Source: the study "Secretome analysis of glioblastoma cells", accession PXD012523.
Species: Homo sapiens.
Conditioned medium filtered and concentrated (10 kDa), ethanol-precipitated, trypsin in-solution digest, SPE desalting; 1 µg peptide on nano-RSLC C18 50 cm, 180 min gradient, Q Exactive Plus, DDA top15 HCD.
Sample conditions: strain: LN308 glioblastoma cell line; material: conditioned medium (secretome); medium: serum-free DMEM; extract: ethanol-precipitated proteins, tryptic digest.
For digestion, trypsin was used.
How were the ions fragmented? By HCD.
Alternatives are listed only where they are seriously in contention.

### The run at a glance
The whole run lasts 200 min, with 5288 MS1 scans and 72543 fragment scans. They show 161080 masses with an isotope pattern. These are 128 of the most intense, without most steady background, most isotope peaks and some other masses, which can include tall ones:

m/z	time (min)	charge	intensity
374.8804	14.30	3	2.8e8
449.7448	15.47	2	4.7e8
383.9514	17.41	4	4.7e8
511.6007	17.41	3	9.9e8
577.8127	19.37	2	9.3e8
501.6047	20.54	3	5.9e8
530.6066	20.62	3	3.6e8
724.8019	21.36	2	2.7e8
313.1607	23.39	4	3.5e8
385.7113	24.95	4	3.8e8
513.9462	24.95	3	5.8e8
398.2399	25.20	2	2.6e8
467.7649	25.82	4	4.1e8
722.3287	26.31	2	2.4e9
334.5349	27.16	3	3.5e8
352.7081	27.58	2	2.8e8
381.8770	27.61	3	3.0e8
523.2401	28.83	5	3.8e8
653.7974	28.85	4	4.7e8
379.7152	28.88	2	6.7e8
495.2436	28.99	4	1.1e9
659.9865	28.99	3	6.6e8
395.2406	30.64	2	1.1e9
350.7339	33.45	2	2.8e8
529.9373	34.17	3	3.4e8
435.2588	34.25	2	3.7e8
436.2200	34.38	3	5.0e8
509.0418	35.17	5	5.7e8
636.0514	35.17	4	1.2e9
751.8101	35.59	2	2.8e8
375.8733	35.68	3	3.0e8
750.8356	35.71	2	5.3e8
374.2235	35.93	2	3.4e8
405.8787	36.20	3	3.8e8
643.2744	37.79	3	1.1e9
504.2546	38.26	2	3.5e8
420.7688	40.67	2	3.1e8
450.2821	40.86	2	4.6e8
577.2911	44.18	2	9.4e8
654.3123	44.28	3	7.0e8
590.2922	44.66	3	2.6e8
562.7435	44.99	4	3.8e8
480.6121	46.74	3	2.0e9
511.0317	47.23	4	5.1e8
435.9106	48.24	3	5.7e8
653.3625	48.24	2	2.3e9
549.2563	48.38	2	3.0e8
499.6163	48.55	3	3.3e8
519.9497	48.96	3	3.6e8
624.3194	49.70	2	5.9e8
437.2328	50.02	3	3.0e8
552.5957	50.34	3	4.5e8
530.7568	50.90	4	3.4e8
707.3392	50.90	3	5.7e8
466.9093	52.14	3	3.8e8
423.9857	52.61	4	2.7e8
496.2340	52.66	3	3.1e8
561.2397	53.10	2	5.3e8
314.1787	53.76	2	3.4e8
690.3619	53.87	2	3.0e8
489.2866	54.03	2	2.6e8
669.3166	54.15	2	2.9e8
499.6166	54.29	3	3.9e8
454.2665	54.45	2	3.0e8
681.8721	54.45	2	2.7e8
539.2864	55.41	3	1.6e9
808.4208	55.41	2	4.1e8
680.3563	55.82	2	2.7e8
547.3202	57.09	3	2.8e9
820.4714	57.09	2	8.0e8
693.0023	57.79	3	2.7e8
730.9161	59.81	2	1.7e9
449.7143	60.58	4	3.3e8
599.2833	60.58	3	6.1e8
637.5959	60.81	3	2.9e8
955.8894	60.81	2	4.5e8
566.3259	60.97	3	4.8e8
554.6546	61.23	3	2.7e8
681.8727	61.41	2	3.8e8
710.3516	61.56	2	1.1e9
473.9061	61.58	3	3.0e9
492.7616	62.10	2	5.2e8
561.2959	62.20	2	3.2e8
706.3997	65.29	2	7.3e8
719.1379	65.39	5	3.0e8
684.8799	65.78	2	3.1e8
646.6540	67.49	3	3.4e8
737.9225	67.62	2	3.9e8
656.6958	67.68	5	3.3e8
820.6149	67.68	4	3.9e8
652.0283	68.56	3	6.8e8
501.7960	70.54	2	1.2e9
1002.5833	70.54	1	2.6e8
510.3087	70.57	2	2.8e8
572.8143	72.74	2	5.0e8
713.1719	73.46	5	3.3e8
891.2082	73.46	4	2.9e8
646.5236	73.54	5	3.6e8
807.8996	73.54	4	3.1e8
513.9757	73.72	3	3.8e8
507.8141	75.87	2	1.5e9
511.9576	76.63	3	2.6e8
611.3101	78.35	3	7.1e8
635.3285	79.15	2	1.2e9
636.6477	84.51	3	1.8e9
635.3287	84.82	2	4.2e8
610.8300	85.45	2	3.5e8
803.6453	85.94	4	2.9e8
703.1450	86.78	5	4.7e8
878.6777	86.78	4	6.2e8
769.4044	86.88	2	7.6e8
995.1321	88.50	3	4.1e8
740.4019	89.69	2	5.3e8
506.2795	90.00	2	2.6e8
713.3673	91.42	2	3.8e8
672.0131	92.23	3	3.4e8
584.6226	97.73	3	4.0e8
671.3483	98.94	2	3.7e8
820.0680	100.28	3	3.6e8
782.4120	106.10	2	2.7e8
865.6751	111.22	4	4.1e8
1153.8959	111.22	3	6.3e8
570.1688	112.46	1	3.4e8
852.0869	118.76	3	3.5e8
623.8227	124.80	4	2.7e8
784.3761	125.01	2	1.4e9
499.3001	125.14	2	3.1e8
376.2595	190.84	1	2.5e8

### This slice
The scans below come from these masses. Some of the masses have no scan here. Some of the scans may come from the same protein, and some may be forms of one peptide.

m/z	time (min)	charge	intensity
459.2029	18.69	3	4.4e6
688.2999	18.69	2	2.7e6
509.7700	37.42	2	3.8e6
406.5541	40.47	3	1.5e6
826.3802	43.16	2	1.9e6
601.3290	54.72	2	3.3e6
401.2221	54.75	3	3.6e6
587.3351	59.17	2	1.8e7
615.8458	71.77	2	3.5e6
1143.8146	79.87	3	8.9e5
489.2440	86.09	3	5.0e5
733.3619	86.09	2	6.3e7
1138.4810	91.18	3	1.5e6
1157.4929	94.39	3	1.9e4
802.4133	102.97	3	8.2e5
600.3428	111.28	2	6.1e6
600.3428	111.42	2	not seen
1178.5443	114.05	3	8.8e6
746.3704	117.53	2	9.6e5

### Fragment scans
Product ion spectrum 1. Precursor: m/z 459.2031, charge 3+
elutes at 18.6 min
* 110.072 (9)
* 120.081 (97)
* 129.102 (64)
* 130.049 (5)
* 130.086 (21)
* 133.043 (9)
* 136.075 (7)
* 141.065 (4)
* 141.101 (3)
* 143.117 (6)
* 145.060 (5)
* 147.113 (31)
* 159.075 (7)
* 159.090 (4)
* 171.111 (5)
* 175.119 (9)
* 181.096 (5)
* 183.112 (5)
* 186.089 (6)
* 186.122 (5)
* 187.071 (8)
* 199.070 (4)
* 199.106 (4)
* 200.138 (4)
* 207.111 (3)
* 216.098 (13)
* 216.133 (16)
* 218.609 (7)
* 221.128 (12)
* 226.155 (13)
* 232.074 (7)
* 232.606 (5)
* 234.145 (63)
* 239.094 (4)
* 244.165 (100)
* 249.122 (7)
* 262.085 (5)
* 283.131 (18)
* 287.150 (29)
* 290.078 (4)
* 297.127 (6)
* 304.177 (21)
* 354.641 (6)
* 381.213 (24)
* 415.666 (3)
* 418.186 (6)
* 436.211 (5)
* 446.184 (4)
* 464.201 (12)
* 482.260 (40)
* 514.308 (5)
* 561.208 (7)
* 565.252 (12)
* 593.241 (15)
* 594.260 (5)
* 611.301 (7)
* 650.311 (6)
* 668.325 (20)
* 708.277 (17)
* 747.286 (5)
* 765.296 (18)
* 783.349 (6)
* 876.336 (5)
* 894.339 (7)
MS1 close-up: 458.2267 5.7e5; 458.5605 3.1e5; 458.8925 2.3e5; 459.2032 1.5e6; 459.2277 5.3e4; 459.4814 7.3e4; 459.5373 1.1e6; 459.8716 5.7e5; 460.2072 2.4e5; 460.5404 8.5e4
Putative IDs:
1. FRC(+57.02)EDGETFSK (0.99)
Annotation: 120.081 (F immonium), 129.102 (y1-H2O), 130.086 (y1-NH3), 133.043 (C(cam) immonium), 147.113 (y1), 159.075 (int. GE-CO), 187.071 (int. GE), 216.133 (y2-H2O), 221.128 (int. TF-CO), 232.606 (b3²⁺), 234.145 (y2), 249.122 (int. TF), 262.085 (int. C(+57.02)E-CO), 287.150 (b2-NH3), 290.078 (int. C(+57.02)E), 297.127 (b4²⁺), 304.177 (b2), 354.641 (b5²⁺), 381.213 (y3), 436.211 (a3), 464.201 (b3), 482.260 (y4), 561.208 (int. RC(+57.02)ED), 611.301 (y5), 650.311 (y6-H2O), 668.325 (y6), 708.277 (b5), 747.286 (b6-H2O), 765.296 (b6), 783.349 (y7), 876.336 (b7-H2O), 894.339 (b7)

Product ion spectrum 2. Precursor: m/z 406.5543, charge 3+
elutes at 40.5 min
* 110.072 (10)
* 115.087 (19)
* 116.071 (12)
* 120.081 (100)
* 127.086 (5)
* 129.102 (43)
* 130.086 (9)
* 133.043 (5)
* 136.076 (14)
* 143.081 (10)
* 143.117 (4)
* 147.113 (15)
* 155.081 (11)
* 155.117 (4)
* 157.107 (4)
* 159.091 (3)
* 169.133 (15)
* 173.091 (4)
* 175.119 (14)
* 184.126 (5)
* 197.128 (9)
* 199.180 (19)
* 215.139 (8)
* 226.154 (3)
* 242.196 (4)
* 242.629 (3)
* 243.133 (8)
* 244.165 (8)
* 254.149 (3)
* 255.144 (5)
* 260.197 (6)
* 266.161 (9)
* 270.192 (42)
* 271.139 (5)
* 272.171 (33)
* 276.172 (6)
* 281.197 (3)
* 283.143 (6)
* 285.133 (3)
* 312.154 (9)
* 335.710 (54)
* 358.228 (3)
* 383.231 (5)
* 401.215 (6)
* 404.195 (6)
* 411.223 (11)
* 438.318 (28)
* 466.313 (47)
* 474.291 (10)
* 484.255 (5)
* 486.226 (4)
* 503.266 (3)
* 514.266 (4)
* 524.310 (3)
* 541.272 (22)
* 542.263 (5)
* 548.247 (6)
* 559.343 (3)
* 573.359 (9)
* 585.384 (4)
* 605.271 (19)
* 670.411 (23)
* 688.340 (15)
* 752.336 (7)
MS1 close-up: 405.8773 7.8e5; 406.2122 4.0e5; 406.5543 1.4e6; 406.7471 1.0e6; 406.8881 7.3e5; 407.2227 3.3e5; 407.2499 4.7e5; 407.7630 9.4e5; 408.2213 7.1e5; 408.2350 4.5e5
Putative IDs:
1. RLPVFGM(+15.99)EPR (0.99)
Annotation: 120.081 (F immonium), 127.086 (b2-NH3²⁺), 157.107 (y1-H2O), 169.133 (int. PV-CO), 175.119 (y1), 184.126 (b3²⁺), 197.128 (int. PV), 242.196 (a2), 255.144 (y2-NH3), 270.192 (b2), 272.171 (y2), 335.710 (b6²⁺), 401.215 (y3), 438.318 (a4), 466.313 (b4), 484.255 (y4-CH4SO), 541.272 (y5-CH4SO), 548.247 (y4), 605.271 (y5), 670.411 (b6), 688.340 (y6-CH4SO), 752.336 (y6)

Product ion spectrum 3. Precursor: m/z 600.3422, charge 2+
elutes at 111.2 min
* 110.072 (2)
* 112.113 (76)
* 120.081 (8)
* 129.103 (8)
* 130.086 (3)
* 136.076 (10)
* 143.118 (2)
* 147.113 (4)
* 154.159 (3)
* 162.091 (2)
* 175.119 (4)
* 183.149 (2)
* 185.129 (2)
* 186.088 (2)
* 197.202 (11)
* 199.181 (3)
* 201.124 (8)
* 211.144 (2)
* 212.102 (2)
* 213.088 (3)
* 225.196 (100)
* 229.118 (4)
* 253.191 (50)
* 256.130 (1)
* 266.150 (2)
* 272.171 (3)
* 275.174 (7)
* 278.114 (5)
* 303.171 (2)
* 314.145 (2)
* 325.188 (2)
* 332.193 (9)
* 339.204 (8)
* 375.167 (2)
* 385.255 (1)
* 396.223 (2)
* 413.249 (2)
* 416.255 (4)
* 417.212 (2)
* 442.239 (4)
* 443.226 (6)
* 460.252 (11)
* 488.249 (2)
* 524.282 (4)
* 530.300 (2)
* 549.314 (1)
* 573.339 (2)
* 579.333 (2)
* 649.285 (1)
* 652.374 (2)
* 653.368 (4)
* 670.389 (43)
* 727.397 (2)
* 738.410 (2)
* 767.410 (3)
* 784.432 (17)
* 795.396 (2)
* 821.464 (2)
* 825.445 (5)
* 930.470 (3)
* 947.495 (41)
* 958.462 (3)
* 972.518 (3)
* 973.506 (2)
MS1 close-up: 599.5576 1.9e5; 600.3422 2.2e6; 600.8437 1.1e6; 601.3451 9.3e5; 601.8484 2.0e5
Putative IDs:
1. (+26.02)-ILYNPLQGQK (0.85)
2. another sequence or form (0.15)
Annotation: 112.113 (a1), 129.103 (y1-H2O), 130.086 (y1-NH3), 136.076 (Y immonium), 147.113 (y1), 183.149 (int. PL-CO), 186.088 (int. QG), 211.144 (int. PL), 212.102 (int. NP), 225.196 (a2), 253.191 (b2), 275.174 (y2), 278.114 (int. YN), 314.145 (int. QGQ), 325.188 (int. NPL), 332.193 (y3), 339.204 (int. PLQ), 375.167 (int. YNP), 396.223 (int. PLQG), 416.255 (b3), 442.239 (y4-H2O), 443.226 (y4-NH3), 460.252 (y4), 488.249 (int. LYNP), 524.282 (int. PLQGQ), 530.300 (b4), 573.339 (y5), 653.368 (y6-NH3), 670.389 (y6), 767.410 (y7-NH3), 784.432 (y7), 930.470 (y8-NH3), 947.495 (y8)

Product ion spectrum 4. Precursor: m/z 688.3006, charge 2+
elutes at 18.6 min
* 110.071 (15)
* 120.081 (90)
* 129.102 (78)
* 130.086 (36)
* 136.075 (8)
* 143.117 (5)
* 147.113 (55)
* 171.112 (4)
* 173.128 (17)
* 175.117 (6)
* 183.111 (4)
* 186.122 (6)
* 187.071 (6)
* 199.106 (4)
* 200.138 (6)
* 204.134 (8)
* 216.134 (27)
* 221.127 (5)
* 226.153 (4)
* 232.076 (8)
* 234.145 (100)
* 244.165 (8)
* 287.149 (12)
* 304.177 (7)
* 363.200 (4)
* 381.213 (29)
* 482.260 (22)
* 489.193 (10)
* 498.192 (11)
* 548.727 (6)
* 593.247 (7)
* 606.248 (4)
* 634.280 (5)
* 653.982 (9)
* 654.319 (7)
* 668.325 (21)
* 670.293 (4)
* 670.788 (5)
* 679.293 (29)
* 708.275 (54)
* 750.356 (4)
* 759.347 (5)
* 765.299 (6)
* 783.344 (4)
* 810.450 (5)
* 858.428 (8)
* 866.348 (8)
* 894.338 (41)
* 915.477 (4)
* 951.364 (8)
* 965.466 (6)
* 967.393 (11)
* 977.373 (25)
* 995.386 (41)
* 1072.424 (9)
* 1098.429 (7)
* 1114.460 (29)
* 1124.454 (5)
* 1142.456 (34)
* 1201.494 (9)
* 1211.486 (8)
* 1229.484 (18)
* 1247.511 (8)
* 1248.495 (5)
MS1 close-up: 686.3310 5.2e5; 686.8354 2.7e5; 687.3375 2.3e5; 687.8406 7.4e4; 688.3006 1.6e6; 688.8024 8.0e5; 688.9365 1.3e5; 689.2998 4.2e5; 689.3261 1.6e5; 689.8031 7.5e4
Same neutral mass as scan 1, in a different charge state and at about the same time. Shared peaks include that scan's b6, b7, y1, y2, y3, y4, y6 and y7.
Putative IDs:
1. FRC(+57.02)EDGETFSK (0.99)
Annotation: 120.081 (F immonium), 129.102 (y1-H2O), 130.086 (y1-NH3), 147.113 (y1), 187.071 (int. GE), 216.134 (y2-H2O), 234.145 (y2), 287.149 (b2-NH3), 304.177 (b2), 363.200 (y3-H2O), 381.213 (y3), 482.260 (y4), 489.193 (b8-H2O²⁺), 498.192 (b8²⁺), 593.247 (b4), 606.248 (b10-H2O²⁺), 668.325 (y6), 679.293 (parent-H2O²⁺), 708.275 (b5), 765.299 (b6), 783.344 (y7), 866.348 (a7), 894.338 (b7), 967.393 (a8), 977.373 (b8-H2O), 995.386 (b8), 1072.424 (y9), 1114.460 (a9), 1124.454 (b9-H2O), 1142.456 (b9), 1201.494 (a10), 1211.486 (b10-H2O), 1229.484 (b10)

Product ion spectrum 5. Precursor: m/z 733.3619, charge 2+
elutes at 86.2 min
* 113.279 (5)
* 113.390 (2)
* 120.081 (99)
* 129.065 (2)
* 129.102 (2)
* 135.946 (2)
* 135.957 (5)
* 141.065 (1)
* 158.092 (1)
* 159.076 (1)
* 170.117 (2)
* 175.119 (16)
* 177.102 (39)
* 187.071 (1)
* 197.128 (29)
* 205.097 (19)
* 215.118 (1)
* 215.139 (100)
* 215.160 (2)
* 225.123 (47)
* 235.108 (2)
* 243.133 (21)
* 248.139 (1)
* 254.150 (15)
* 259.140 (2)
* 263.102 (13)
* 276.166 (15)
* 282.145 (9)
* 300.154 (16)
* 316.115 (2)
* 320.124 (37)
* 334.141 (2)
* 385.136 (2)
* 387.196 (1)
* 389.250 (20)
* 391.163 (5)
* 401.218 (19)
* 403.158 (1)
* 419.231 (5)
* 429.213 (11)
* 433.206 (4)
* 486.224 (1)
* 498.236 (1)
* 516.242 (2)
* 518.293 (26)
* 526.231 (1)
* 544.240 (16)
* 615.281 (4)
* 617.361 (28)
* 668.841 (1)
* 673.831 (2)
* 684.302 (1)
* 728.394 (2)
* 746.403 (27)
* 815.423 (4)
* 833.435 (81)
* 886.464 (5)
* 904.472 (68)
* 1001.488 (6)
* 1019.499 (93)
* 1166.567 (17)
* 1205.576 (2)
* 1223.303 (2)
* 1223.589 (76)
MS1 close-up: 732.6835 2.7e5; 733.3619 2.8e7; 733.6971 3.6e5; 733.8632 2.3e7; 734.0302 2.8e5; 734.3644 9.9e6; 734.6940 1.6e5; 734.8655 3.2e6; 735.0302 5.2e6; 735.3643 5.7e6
Putative IDs:
1. ELGFDASEVELTR (0.99)
Annotation: 120.081 (F immonium), 141.065 (int. AS-H2O), 158.092 (y1-NH3), 159.076 (int. AS), 175.119 (y1), 177.102 (int. GF-CO), 187.071 (int. DA), 205.097 (int. GF), 215.139 (a2), 225.123 (b2-H2O), 235.108 (int. FD-CO), 243.133 (b2), 259.140 (y2-NH3), 263.102 (int. FD), 276.166 (y2), 282.145 (b3-H2O), 300.154 (b3), 320.124 (int. GFD), 334.141 (int. FDA), 389.250 (y3), 391.163 (int. GFDA), 429.213 (b4-H2O), 433.206 (int. LGFD), 518.293 (y4), 544.240 (b5-H2O), 615.281 (b6-H2O), 617.361 (y5), 668.841 (y12²⁺), 728.394 (y6-H2O), 746.403 (y6), 815.423 (y7-H2O), 833.435 (y7), 886.464 (y8-H2O), 904.472 (y8), 1001.488 (y9-H2O), 1019.499 (y9), 1166.567 (y10), 1205.576 (y11-H2O), 1223.589 (y11)

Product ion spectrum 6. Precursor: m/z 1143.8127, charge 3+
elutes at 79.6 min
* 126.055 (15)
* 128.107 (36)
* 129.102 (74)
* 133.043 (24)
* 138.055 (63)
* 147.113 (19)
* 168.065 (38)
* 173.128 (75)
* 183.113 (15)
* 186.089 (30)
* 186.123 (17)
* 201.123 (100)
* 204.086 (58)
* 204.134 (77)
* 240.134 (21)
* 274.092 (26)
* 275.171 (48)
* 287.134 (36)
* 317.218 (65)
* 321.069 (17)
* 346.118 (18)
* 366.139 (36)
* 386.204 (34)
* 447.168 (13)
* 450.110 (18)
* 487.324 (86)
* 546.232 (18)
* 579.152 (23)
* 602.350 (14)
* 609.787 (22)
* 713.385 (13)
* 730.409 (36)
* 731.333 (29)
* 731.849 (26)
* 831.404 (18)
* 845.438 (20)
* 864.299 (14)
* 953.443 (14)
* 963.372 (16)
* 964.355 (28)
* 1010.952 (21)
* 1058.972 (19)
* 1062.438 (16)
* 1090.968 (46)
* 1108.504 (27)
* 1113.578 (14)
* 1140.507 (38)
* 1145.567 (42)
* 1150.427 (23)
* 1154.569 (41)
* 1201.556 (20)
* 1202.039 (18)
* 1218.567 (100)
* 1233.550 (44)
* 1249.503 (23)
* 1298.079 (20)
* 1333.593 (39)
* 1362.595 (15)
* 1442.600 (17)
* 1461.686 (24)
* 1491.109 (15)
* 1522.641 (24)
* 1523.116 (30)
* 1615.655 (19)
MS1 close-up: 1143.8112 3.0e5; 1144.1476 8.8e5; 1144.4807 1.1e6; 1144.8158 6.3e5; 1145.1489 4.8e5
Putative IDs:
1. VTGQC(+57.02)C(+57.02)EEWVC(+57.02)DEDSIKDPM(+15.99)EDQDGLLGK (0.99)
Annotation: 129.102 (y1-H2O), 133.043 (C(cam) immonium), 147.113 (y1), 173.128 (a2), 183.113 (b2-H2O), 186.089 (int. GQ), 186.123 (y2-H2O), 201.123 (b2), 204.134 (y2), 240.134 (b3-H2O), 287.134 (int. TGQ), 317.218 (y3), 321.069 (int. C(+57.02)C(+57.02)), 346.118 (int. GQC(+57.02)), 386.204 (b4), 447.168 (int. TGQC(+57.02)), 450.110 (int. C(+57.02)C(+57.02)E), 487.324 (y5), 546.232 (b5), 579.152 (int. C(+57.02)C(+57.02)EE), 602.350 (y6), 609.787 (y11²⁺), 713.385 (y7-NH3), 730.409 (y7), 831.404 (y15²⁺), 845.438 (y8), 953.443 (y17²⁺), 964.355 (b8), 1010.952 (y18²⁺), 1058.972 (y19-CH4SO²⁺), 1090.968 (y19²⁺), 1108.504 (y20-CH4SO²⁺), 1140.507 (y20²⁺), 1150.427 (b9), 1154.569 (y11-CH4SO), 1218.567 (y11), 1233.550 (y21²⁺), 1249.503 (b10), 1333.593 (y12), 1362.595 (y23²⁺), 1442.600 (y24²⁺), 1461.686 (y13)

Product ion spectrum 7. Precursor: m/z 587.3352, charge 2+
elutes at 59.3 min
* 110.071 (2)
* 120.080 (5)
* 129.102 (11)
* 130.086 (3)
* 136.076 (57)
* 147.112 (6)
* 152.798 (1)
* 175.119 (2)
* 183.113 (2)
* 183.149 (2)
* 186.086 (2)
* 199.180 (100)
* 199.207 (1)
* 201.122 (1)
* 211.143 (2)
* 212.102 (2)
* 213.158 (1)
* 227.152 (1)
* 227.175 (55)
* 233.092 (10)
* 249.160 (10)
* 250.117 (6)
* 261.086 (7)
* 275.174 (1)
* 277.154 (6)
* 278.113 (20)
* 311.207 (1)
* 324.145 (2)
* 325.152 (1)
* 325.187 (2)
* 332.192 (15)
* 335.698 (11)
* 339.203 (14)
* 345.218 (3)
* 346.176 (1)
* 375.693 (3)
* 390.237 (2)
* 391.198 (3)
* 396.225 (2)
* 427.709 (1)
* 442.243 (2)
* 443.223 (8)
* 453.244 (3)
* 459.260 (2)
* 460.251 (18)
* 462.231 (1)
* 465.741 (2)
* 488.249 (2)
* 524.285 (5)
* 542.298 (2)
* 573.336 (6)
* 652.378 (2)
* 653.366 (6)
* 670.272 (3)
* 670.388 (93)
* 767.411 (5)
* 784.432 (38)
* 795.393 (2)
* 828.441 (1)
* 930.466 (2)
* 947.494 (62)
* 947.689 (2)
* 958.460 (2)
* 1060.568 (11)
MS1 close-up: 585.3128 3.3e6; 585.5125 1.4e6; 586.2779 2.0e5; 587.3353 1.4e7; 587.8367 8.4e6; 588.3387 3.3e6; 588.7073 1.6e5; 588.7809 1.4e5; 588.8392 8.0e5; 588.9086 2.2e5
Relative to scan 3, the neutral mass is about 26.01 Da lighter. The peaks in common include that scan's y1, y2, y3, y4, y5, y6, y7 and y8. Moved by the same mass: that scan's b2 to 227.175, b3 to 390.237.
Putative IDs:
1. ILYNPLQGQK (0.99)
Annotation: 129.102 (y1-H2O), 130.086 (y1-NH3), 136.076 (Y immonium), 147.112 (y1), 183.149 (int. PL-CO), 186.086 (int. QG), 199.180 (a2), 211.143 (int. PL), 212.102 (int. NP), 227.175 (b2), 249.160 (int. LY-CO), 250.117 (int. YN-CO), 275.174 (y2), 277.154 (int. LY), 278.113 (int. YN), 325.187 (int. NPL), 332.192 (y3), 335.698 (y6²⁺), 339.203 (int. PLQ), 390.237 (b3), 391.198 (int. LYN), 396.225 (int. PLQG), 442.243 (y4-H2O), 443.223 (y4-NH3), 453.244 (int. NPLQ), 460.251 (y4), 465.741 (y8-NH3²⁺), 488.249 (int. LYNP), 524.285 (int. PLQGQ), 573.336 (y5), 653.366 (y6-NH3), 670.388 (y6), 767.411 (y7-NH3), 784.432 (y7), 930.466 (y8-NH3), 947.494 (y8), 1060.568 (y9)

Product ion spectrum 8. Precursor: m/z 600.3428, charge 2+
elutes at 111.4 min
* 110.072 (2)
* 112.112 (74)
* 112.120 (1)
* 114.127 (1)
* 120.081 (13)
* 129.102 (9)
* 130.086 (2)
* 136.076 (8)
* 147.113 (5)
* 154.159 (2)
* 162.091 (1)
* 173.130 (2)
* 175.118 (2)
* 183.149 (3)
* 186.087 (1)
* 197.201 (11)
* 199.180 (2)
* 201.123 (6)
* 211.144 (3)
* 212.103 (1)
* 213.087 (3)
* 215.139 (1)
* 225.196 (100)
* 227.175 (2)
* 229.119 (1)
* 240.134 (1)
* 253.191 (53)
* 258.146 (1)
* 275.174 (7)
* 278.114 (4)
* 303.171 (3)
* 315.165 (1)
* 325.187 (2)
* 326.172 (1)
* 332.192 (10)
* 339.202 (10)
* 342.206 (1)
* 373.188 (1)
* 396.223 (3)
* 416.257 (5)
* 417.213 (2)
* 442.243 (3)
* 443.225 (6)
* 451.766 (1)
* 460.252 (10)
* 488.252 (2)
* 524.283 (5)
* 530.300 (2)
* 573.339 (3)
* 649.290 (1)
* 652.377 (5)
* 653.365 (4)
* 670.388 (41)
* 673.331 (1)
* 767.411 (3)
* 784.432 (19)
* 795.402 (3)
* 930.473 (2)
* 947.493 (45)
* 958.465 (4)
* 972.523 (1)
The same precursor as scan 3 and at about the same time. The peaks in common include scan 3's y1, y2, y3, y4, y5, y6, y7 and y8.
Putative IDs:
1. (+26.02)-ILYNPLQGQK (0.85)
2. another sequence or form (0.15)
Annotation: 112.112 (a1), 129.102 (y1-H2O), 130.086 (y1-NH3), 136.076 (Y immonium), 147.113 (y1), 183.149 (int. PL-CO), 186.087 (int. QG), 211.144 (int. PL), 212.103 (int. NP), 225.196 (a2), 253.191 (b2), 258.146 (y2-NH3), 275.174 (y2), 278.114 (int. YN), 315.165 (y3-NH3), 325.187 (int. NPL), 332.192 (y3), 339.202 (int. PLQ), 396.223 (int. PLQG), 416.257 (b3), 442.243 (y4-H2O), 443.225 (y4-NH3), 460.252 (y4), 488.252 (int. LYNP), 524.283 (int. PLQGQ), 530.300 (b4), 573.339 (y5), 653.365 (y6-NH3), 670.388 (y6), 767.411 (y7-NH3), 784.432 (y7), 930.473 (y8-NH3), 947.493 (y8)

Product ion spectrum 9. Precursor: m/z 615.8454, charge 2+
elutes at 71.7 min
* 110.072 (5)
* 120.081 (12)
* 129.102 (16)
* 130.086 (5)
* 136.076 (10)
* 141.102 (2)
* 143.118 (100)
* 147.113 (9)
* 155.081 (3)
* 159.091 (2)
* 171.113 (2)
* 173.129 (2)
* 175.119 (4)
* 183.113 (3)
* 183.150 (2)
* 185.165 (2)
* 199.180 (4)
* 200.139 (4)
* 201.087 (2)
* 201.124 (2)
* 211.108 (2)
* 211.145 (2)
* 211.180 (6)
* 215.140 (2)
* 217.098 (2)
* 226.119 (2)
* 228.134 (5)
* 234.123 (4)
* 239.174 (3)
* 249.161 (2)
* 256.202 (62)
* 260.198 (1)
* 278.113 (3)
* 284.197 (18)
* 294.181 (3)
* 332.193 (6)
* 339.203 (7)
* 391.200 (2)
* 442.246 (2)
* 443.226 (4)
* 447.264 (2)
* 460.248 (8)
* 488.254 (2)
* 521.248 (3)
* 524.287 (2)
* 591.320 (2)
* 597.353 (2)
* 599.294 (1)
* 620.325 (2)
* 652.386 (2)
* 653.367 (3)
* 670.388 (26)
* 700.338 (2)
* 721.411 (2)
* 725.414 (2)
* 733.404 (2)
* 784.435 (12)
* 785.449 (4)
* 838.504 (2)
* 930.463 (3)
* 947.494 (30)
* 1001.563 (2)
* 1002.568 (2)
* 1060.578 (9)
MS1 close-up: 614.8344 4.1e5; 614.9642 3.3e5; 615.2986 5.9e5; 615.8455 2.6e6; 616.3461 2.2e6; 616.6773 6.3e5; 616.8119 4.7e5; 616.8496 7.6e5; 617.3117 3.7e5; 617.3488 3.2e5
Compared with scan 7, the neutral mass is about 57.02 Da heavier. Recurring here: scan 7's y1, y3, y4, y6, y7, y8 and y9. Moved by the same mass: that scan's b2 to 284.197, b3 to 447.264.
Putative IDs:
1. (+57.02)-ILYNPLQGQK (0.90)
Annotation: 129.102 (y1-H2O), 130.086 (y1-NH3), 136.076 (Y immonium), 143.118 (a1), 147.113 (y1), 171.113 (b1), 183.150 (int. PL-CO), 211.145 (int. PL), 256.202 (a2), 278.113 (int. YN), 284.197 (b2), 332.193 (y3), 339.203 (int. PLQ), 391.200 (int. LYN), 443.226 (y4-NH3), 447.264 (b3), 460.248 (y4), 653.367 (y6-NH3), 670.388 (y6), 784.435 (y7), 930.463 (y8-NH3), 947.494 (y8), 1060.578 (y9)

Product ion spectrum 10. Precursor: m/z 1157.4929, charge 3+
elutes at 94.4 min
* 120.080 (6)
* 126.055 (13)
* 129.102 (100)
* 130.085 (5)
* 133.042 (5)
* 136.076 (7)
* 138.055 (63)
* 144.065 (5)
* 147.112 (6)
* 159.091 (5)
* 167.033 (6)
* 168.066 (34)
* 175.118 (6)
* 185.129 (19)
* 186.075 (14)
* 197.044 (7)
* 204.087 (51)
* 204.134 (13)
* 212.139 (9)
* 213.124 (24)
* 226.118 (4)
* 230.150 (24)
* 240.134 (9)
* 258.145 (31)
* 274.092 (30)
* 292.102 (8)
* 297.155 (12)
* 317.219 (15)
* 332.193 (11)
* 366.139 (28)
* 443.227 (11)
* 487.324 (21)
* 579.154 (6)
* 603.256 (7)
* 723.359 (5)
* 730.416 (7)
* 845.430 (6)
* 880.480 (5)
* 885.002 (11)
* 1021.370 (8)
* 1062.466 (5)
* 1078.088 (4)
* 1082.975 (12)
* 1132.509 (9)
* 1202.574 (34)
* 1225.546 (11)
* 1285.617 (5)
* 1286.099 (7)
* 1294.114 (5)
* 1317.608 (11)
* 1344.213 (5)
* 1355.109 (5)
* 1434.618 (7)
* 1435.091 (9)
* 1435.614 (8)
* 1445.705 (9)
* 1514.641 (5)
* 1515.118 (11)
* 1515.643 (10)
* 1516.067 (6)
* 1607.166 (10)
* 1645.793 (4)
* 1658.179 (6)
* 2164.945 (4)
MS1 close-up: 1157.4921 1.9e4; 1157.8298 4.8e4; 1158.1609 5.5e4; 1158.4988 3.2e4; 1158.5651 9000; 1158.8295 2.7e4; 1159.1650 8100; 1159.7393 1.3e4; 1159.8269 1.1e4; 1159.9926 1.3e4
Against scan 6, this peptide measures about 41.04 Da heavier. The peaks in common include that scan's y1, y2, y3, y5, y7 and y8.
Putative IDs:
1. (+57.02)-VTGQC(+57.02)C(+57.02)EEWVC(+57.02)DEDSIKDPMEDQDGLLGK (0.65)
2. another sequence or form (0.35)
Annotation: 129.102 (a1), 130.085 (y1-NH3), 133.042 (C(cam) immonium), 147.112 (y1), 159.091 (W immonium), 204.134 (y2), 230.150 (a2), 240.134 (b2-H2O), 258.145 (b2), 297.155 (b3-H2O), 317.219 (y3), 443.227 (b4), 487.324 (y5), 579.154 (int. C(+57.02)C(+57.02)EE), 603.256 (b5), 723.359 (y13²⁺), 730.416 (y7), 845.430 (y8), 1021.370 (b8), 1082.975 (y19²⁺), 1132.509 (y20²⁺), 1202.574 (y11), 1225.546 (y21²⁺), 1317.608 (y12), 1434.618 (y24²⁺), 1445.705 (y13), 1514.641 (y25²⁺), 1607.166 (y27²⁺), 1645.793 (y15), 2164.945 (y19)

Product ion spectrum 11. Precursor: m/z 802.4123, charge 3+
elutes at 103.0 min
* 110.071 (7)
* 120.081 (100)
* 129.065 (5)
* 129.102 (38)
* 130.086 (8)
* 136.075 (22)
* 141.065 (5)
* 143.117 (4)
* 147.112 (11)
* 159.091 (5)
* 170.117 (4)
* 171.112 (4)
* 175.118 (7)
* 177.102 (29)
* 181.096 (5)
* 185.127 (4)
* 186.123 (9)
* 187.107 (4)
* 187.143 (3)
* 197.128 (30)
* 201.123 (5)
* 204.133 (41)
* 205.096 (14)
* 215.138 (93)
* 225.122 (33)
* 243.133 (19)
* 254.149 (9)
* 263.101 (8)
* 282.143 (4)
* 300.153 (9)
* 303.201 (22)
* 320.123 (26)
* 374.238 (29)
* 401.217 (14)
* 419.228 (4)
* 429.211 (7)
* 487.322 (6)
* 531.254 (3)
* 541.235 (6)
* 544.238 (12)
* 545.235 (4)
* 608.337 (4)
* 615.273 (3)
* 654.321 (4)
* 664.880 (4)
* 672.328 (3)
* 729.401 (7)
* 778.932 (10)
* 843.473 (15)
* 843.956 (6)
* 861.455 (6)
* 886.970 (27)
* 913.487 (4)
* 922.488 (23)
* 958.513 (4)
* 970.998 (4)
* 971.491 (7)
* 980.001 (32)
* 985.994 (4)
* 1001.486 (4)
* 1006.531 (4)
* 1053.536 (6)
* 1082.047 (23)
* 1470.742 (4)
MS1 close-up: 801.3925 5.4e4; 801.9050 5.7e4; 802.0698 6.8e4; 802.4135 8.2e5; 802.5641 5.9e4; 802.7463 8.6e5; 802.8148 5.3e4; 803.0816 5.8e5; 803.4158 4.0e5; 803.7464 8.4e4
Putative IDs:
1. ELGFDASEVELTRN(+0.98)NELIAVGK (0.55)
2. ELGFDASEVELTRNN(+0.98)ELIAVGK (0.40)
Too few site-determining ions to place the modification firmly.
Annotation (top candidate): 120.081 (F immonium), 129.102 (y1-H2O), 130.086 (y1-NH3), 143.117 (int. LG-CO), 147.112 (y1), 171.112 (int. LG), 177.102 (int. GF-CO), 185.127 (int. IA), 186.123 (y2-H2O), 187.107 (y2-NH3), 204.133 (y2), 205.096 (int. GF), 215.138 (a2), 225.122 (b2-H2O), 243.133 (b2), 263.101 (int. FD), 282.143 (b3-H2O), 300.153 (b3), 303.201 (y3), 320.123 (int. GFD), 374.238 (y4), 429.211 (b4-H2O), 487.322 (y5), 544.238 (b5-H2O), 608.337 (y11²⁺), 615.273 (b6-H2O), 664.880 (y12²⁺), 729.401 (y13²⁺), 778.932 (y14²⁺), 886.970 (y16²⁺), 913.487 (y17-H2O²⁺), 922.488 (y17²⁺), 958.513 (y9), 970.998 (y18-H2O²⁺), 971.491 (y18-NH3²⁺), 980.001 (y18²⁺), 1053.536 (y19²⁺), 1082.047 (y20²⁺)

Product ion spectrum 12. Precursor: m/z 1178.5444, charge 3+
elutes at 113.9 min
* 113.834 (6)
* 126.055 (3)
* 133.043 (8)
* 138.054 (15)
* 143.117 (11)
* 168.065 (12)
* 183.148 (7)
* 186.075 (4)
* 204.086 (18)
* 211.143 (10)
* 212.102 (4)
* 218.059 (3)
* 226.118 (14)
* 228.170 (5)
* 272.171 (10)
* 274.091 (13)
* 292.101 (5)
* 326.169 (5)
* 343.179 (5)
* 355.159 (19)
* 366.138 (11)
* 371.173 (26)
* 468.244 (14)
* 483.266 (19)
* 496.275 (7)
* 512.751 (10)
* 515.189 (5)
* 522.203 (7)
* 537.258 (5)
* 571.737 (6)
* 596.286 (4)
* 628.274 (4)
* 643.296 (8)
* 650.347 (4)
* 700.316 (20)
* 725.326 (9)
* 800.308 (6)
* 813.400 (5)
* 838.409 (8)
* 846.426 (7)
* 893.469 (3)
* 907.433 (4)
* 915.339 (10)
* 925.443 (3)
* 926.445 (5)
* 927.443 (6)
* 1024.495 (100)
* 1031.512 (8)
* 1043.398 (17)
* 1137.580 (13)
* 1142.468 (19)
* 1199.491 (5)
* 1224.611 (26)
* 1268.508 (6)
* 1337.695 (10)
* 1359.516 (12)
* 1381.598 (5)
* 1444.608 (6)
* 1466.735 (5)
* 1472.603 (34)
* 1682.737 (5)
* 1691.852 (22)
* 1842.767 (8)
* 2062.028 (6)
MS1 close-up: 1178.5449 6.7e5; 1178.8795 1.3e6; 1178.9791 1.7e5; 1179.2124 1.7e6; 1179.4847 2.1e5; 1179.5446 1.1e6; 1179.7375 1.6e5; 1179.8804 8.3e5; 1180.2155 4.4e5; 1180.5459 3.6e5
Putative IDs:
1. HQC(+57.02)TC(+57.02)IDGAVGC(+57.02)IPLC(+57.02)PQELSLPNLGC(+57.02)PNPR (0.99)
Annotation: 133.043 (C(cam) immonium), 183.148 (int. IP-CO), 211.143 (int. IP), 212.102 (int. PN), 218.059 (int. GC(+57.02)), 226.118 (int. PQ), 272.171 (y2), 355.159 (int. PQE), 371.173 (int. C(+57.02)IP), 468.244 (int. PQEL), 483.266 (y4), 512.751 (y9²⁺), 515.189 (int. C(+57.02)PQE), 522.203 (b9²⁺), 571.737 (b10²⁺), 596.286 (int. PLC(+57.02)PQ), 643.296 (y5), 700.316 (y6), 725.326 (int. PLC(+57.02)PQE), 800.308 (b6), 813.400 (y7), 846.426 (y15²⁺), 915.339 (b7), 926.445 (y16²⁺), 927.443 (y8), 1024.495 (y9), 1031.512 (y18²⁺), 1043.398 (b9), 1137.580 (y10), 1142.468 (b10), 1199.491 (b11), 1224.611 (y11), 1337.695 (y12), 1359.516 (b12), 1444.608 (a13), 1466.735 (y13), 1472.603 (b13), 1682.737 (b15), 1691.852 (y15), 1842.767 (b16), 2062.028 (y18)

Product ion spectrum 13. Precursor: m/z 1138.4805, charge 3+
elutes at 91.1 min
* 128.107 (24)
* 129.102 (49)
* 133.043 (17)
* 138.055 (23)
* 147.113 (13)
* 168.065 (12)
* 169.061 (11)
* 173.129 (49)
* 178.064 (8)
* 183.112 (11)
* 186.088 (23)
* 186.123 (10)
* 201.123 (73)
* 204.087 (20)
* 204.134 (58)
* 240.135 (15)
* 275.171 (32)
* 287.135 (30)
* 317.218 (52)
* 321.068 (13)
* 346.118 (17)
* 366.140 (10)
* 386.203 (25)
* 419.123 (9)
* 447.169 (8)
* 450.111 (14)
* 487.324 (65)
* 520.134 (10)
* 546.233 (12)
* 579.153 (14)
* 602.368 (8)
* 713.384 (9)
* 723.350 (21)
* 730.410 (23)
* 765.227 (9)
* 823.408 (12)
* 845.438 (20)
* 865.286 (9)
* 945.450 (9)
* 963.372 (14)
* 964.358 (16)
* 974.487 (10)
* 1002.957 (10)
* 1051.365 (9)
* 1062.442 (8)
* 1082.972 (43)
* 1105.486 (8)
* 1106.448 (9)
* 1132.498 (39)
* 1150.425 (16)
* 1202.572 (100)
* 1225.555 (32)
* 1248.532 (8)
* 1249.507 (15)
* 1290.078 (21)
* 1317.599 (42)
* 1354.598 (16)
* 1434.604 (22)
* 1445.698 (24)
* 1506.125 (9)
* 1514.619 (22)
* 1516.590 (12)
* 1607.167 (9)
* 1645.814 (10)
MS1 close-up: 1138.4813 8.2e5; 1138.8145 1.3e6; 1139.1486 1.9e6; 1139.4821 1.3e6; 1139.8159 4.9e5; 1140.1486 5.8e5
Relative to scan 6, this peptide measures about 16.00 Da lighter. Shared peaks include scan 6's b9, b10, y1, y2, y3, y5, y7 and y8. Shifted by that mass, divided by the ion's charge: scan 6's y11 to 1202.572, y12 to 1317.599, y13 to 1445.698, y15²⁺ to 823.408, y17²⁺ to 945.450.
Putative IDs:
1. VTGQC(+57.02)C(+57.02)EEWVC(+57.02)DEDSIKDPMEDQDGLLGK (0.99)
Annotation: 129.102 (y1-H2O), 133.043 (C(cam) immonium), 147.113 (y1), 173.129 (a2), 183.112 (b2-H2O), 186.088 (int. GQ), 186.123 (y2-H2O), 201.123 (b2), 204.134 (y2), 240.135 (b3-H2O), 287.135 (int. TGQ), 317.218 (y3), 321.068 (int. C(+57.02)C(+57.02)), 346.118 (int. GQC(+57.02)), 386.203 (b4), 419.123 (int. C(+57.02)EE), 447.169 (int. TGQC(+57.02)), 450.111 (int. C(+57.02)C(+57.02)E), 487.324 (y5), 520.134 (int. C(+57.02)DED), 546.233 (b5), 579.153 (int. C(+57.02)C(+57.02)EE), 713.384 (y7-NH3), 723.350 (y13²⁺), 730.410 (y7), 823.408 (y15²⁺), 845.438 (y8), 945.450 (y17²⁺), 964.358 (b8), 974.487 (y9), 1002.957 (y18²⁺), 1082.972 (y19²⁺), 1132.498 (y20²⁺), 1150.425 (b9), 1202.572 (y11), 1225.555 (y21²⁺), 1249.507 (b10), 1290.078 (y22²⁺), 1317.599 (y12), 1354.598 (y23²⁺), 1434.604 (y24²⁺), 1445.698 (y13), 1514.619 (y25²⁺), 1607.167 (y27²⁺), 1645.814 (y15)

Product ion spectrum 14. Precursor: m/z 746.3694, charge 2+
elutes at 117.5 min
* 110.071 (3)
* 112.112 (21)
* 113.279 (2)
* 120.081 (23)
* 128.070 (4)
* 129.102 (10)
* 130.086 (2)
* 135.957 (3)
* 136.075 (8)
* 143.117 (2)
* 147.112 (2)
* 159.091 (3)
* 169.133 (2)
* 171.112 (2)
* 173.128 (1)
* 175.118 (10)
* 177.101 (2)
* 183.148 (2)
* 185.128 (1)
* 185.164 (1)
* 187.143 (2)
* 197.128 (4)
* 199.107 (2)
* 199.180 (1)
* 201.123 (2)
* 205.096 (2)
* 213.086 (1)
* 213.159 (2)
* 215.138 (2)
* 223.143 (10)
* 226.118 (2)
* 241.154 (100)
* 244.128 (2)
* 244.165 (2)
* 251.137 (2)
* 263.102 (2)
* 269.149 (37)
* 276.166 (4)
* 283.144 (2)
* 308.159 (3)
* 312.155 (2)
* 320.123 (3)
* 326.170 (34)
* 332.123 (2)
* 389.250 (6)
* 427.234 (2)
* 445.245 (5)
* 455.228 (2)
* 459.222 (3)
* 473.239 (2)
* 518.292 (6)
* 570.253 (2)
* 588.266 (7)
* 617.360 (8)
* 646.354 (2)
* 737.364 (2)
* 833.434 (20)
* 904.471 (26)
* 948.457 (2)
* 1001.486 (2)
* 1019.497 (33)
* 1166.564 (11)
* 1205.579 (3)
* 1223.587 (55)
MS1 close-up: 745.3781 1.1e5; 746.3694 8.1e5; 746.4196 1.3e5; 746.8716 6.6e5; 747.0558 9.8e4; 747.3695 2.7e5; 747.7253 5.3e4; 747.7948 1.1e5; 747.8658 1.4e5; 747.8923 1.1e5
Against scan 5, the neutral mass is about 26.02 Da heavier. The peaks in common include scan 5's y3, y4, y5, y7, y8, y9, y10 and y11. Moved by the same mass: scan 5's b2 to 269.149, b3 to 326.170.
Putative IDs:
1. (+26.02)-ELGFDASEVELTR (0.80)
2. another sequence or form (0.20)
Annotation: 120.081 (F immonium), 128.070 (a1), 143.117 (int. LG-CO), 171.112 (int. LG), 175.118 (y1), 177.101 (int. GF-CO), 187.143 (int. LT-CO), 197.128 (int. LT-H2O), 205.096 (int. GF), 215.138 (int. LT), 241.154 (a2), 251.137 (b2-H2O), 263.102 (int. FD), 269.149 (b2), 276.166 (y2), 308.159 (b3-H2O), 320.123 (int. GFD), 326.170 (b3), 389.250 (y3), 445.245 (a4), 455.228 (b4-H2O), 473.239 (b4), 518.292 (y4), 570.253 (b5-H2O), 588.266 (b5), 617.360 (y5), 737.364 (parent-H2O²⁺), 833.434 (y7), 904.471 (y8), 1001.486 (y9-H2O), 1019.497 (y9), 1166.564 (y10), 1205.579 (y11-H2O), 1223.587 (y11)

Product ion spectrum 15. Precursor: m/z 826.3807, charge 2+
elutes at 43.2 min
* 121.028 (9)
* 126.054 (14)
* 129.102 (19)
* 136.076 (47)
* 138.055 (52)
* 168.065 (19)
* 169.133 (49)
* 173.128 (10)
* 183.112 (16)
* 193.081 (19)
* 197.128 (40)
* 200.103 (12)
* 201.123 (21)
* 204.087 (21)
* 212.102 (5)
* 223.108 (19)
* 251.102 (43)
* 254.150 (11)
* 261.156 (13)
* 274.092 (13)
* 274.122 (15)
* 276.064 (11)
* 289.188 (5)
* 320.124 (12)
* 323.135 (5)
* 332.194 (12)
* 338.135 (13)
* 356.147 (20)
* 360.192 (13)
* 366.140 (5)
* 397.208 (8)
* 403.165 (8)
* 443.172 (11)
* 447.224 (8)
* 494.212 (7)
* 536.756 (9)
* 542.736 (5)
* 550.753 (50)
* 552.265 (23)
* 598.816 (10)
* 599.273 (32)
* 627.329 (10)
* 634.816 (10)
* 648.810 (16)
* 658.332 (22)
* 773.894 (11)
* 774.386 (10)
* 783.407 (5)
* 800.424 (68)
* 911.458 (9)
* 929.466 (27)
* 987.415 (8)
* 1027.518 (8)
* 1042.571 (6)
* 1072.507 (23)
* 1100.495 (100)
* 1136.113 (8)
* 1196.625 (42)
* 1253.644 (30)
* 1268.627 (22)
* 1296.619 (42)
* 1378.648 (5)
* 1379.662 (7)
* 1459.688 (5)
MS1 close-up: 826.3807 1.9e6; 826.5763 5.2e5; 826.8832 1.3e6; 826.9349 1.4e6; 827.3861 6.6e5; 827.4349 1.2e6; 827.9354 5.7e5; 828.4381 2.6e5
Putative IDs:
1. IC(+57.02)EVRPC(+57.02)GQPVYSS (0.99)
Annotation: 136.076 (Y immonium), 193.081 (y2), 274.122 (b2), 338.135 (y3-H2O), 356.147 (y3), 360.192 (int. PVY), 403.165 (b3), 443.172 (int. PC(+57.02)GQ), 447.224 (int. PVYS), 550.753 (b9²⁺), 552.265 (y5), 599.273 (b10²⁺), 648.810 (b11²⁺), 658.332 (b5), 1072.507 (a9), 1100.495 (b9), 1268.627 (a11), 1296.619 (b11), 1378.648 (y12), 1379.662 (y12 M+1), 1459.688 (b12)

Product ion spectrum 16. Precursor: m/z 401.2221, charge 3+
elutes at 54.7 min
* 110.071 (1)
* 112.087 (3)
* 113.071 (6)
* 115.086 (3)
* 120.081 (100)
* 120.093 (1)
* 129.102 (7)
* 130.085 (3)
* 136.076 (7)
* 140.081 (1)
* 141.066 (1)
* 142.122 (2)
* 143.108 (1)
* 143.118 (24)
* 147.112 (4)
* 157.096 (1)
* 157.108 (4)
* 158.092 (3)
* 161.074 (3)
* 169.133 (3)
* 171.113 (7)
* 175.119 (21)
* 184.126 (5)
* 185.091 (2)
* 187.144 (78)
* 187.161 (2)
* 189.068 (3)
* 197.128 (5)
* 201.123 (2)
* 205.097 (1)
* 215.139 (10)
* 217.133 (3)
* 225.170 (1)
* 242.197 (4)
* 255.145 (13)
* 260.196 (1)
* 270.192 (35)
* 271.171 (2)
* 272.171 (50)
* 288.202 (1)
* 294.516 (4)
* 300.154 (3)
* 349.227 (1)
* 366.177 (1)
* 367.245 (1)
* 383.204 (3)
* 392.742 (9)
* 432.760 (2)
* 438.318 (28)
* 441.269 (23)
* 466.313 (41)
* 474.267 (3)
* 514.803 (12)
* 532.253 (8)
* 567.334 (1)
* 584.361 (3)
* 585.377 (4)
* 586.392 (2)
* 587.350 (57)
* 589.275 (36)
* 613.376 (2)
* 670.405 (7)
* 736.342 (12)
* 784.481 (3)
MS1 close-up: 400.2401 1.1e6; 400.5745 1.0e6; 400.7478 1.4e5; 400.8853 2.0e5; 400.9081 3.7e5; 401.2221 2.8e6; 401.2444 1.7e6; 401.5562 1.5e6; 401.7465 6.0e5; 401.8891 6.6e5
Relative to scan 2, the neutral mass is about 16.00 Da lighter. The peaks in common include that scan's b2, b3²⁺, b4, b6, y1 and y2. Shifted by that mass: scan 2's y4 to 532.253, y5 to 589.275, y6 to 736.342.
Putative IDs:
1. RLPVFGMEPR (0.99)
Annotation: 112.087 (R-NH3 immonium), 120.081 (F immonium), 157.108 (y1-H2O), 158.092 (y1-NH3), 161.074 (int. GM-CO), 169.133 (int. PV-CO), 175.119 (y1), 184.126 (b3²⁺), 189.068 (int. GM), 197.128 (int. PV), 205.097 (int. FG), 242.197 (a2), 255.145 (y2-NH3), 270.192 (b2), 272.171 (y2), 367.245 (b3), 383.204 (y3-H2O), 438.318 (a4), 466.313 (b4), 532.253 (y4), 589.275 (y5), 613.376 (b5), 670.405 (b6), 736.342 (y6)

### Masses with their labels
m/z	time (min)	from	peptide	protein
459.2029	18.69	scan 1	FRC(+57.02)EDGETFSK	CCN1
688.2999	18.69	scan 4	FRC(+57.02)EDGETFSK	CCN1
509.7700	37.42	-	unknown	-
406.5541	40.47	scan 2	RLPVFGM(+15.99)EPR	CCN1
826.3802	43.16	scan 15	IC(+57.02)EVRPC(+57.02)GQPVYSS	CCN1
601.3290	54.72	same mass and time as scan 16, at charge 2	RLPVFGMEPR	CCN1
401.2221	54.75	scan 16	RLPVFGMEPR	CCN1
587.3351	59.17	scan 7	ILYNPLQGQK	CCN1
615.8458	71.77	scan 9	(+57.02)-ILYNPLQGQK	CCN1
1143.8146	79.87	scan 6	VTGQC(+57.02)C(+57.02)EEWVC(+57.02)DEDSIKDPM(+15.99)EDQDGLLGK	CCN1
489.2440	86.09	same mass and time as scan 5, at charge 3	ELGFDASEVELTR	CCN1
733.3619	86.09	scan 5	ELGFDASEVELTR	CCN1
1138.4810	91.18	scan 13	VTGQC(+57.02)C(+57.02)EEWVC(+57.02)DEDSIKDPMEDQDGLLGK	CCN1
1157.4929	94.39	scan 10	(+57.02)-VTGQC(+57.02)C(+57.02)EEWVC(+57.02)DEDSIKDPMEDQDGLLGK (uncertain)	CCN1, if the peptide is right
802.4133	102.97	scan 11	ELGFDASEVELTRN(+0.98)NELIAVGK (site uncertain)	CCN1
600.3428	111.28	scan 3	(+26.02)-ILYNPLQGQK	CCN1
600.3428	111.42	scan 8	(+26.02)-ILYNPLQGQK	CCN1
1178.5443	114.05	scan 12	HQC(+57.02)TC(+57.02)IDGAVGC(+57.02)IPLC(+57.02)PQELSLPNLGC(+57.02)PNPR	CCN1
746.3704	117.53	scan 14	(+26.02)-ELGFDASEVELTR (uncertain)	CCN1, if the peptide is right

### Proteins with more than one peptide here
- Scans 1, 2, 3, 4, 5, 6, 7, 8, 9, 11, 12, 13, 15 and 16: 8 peptides of CCN family member 1 (CCN1, O00622). These scans cover residues 119-149, 153-203, 209-228, 266-279 and 335-345 of its 381 residues. Scans 10 and 14 may belong here too.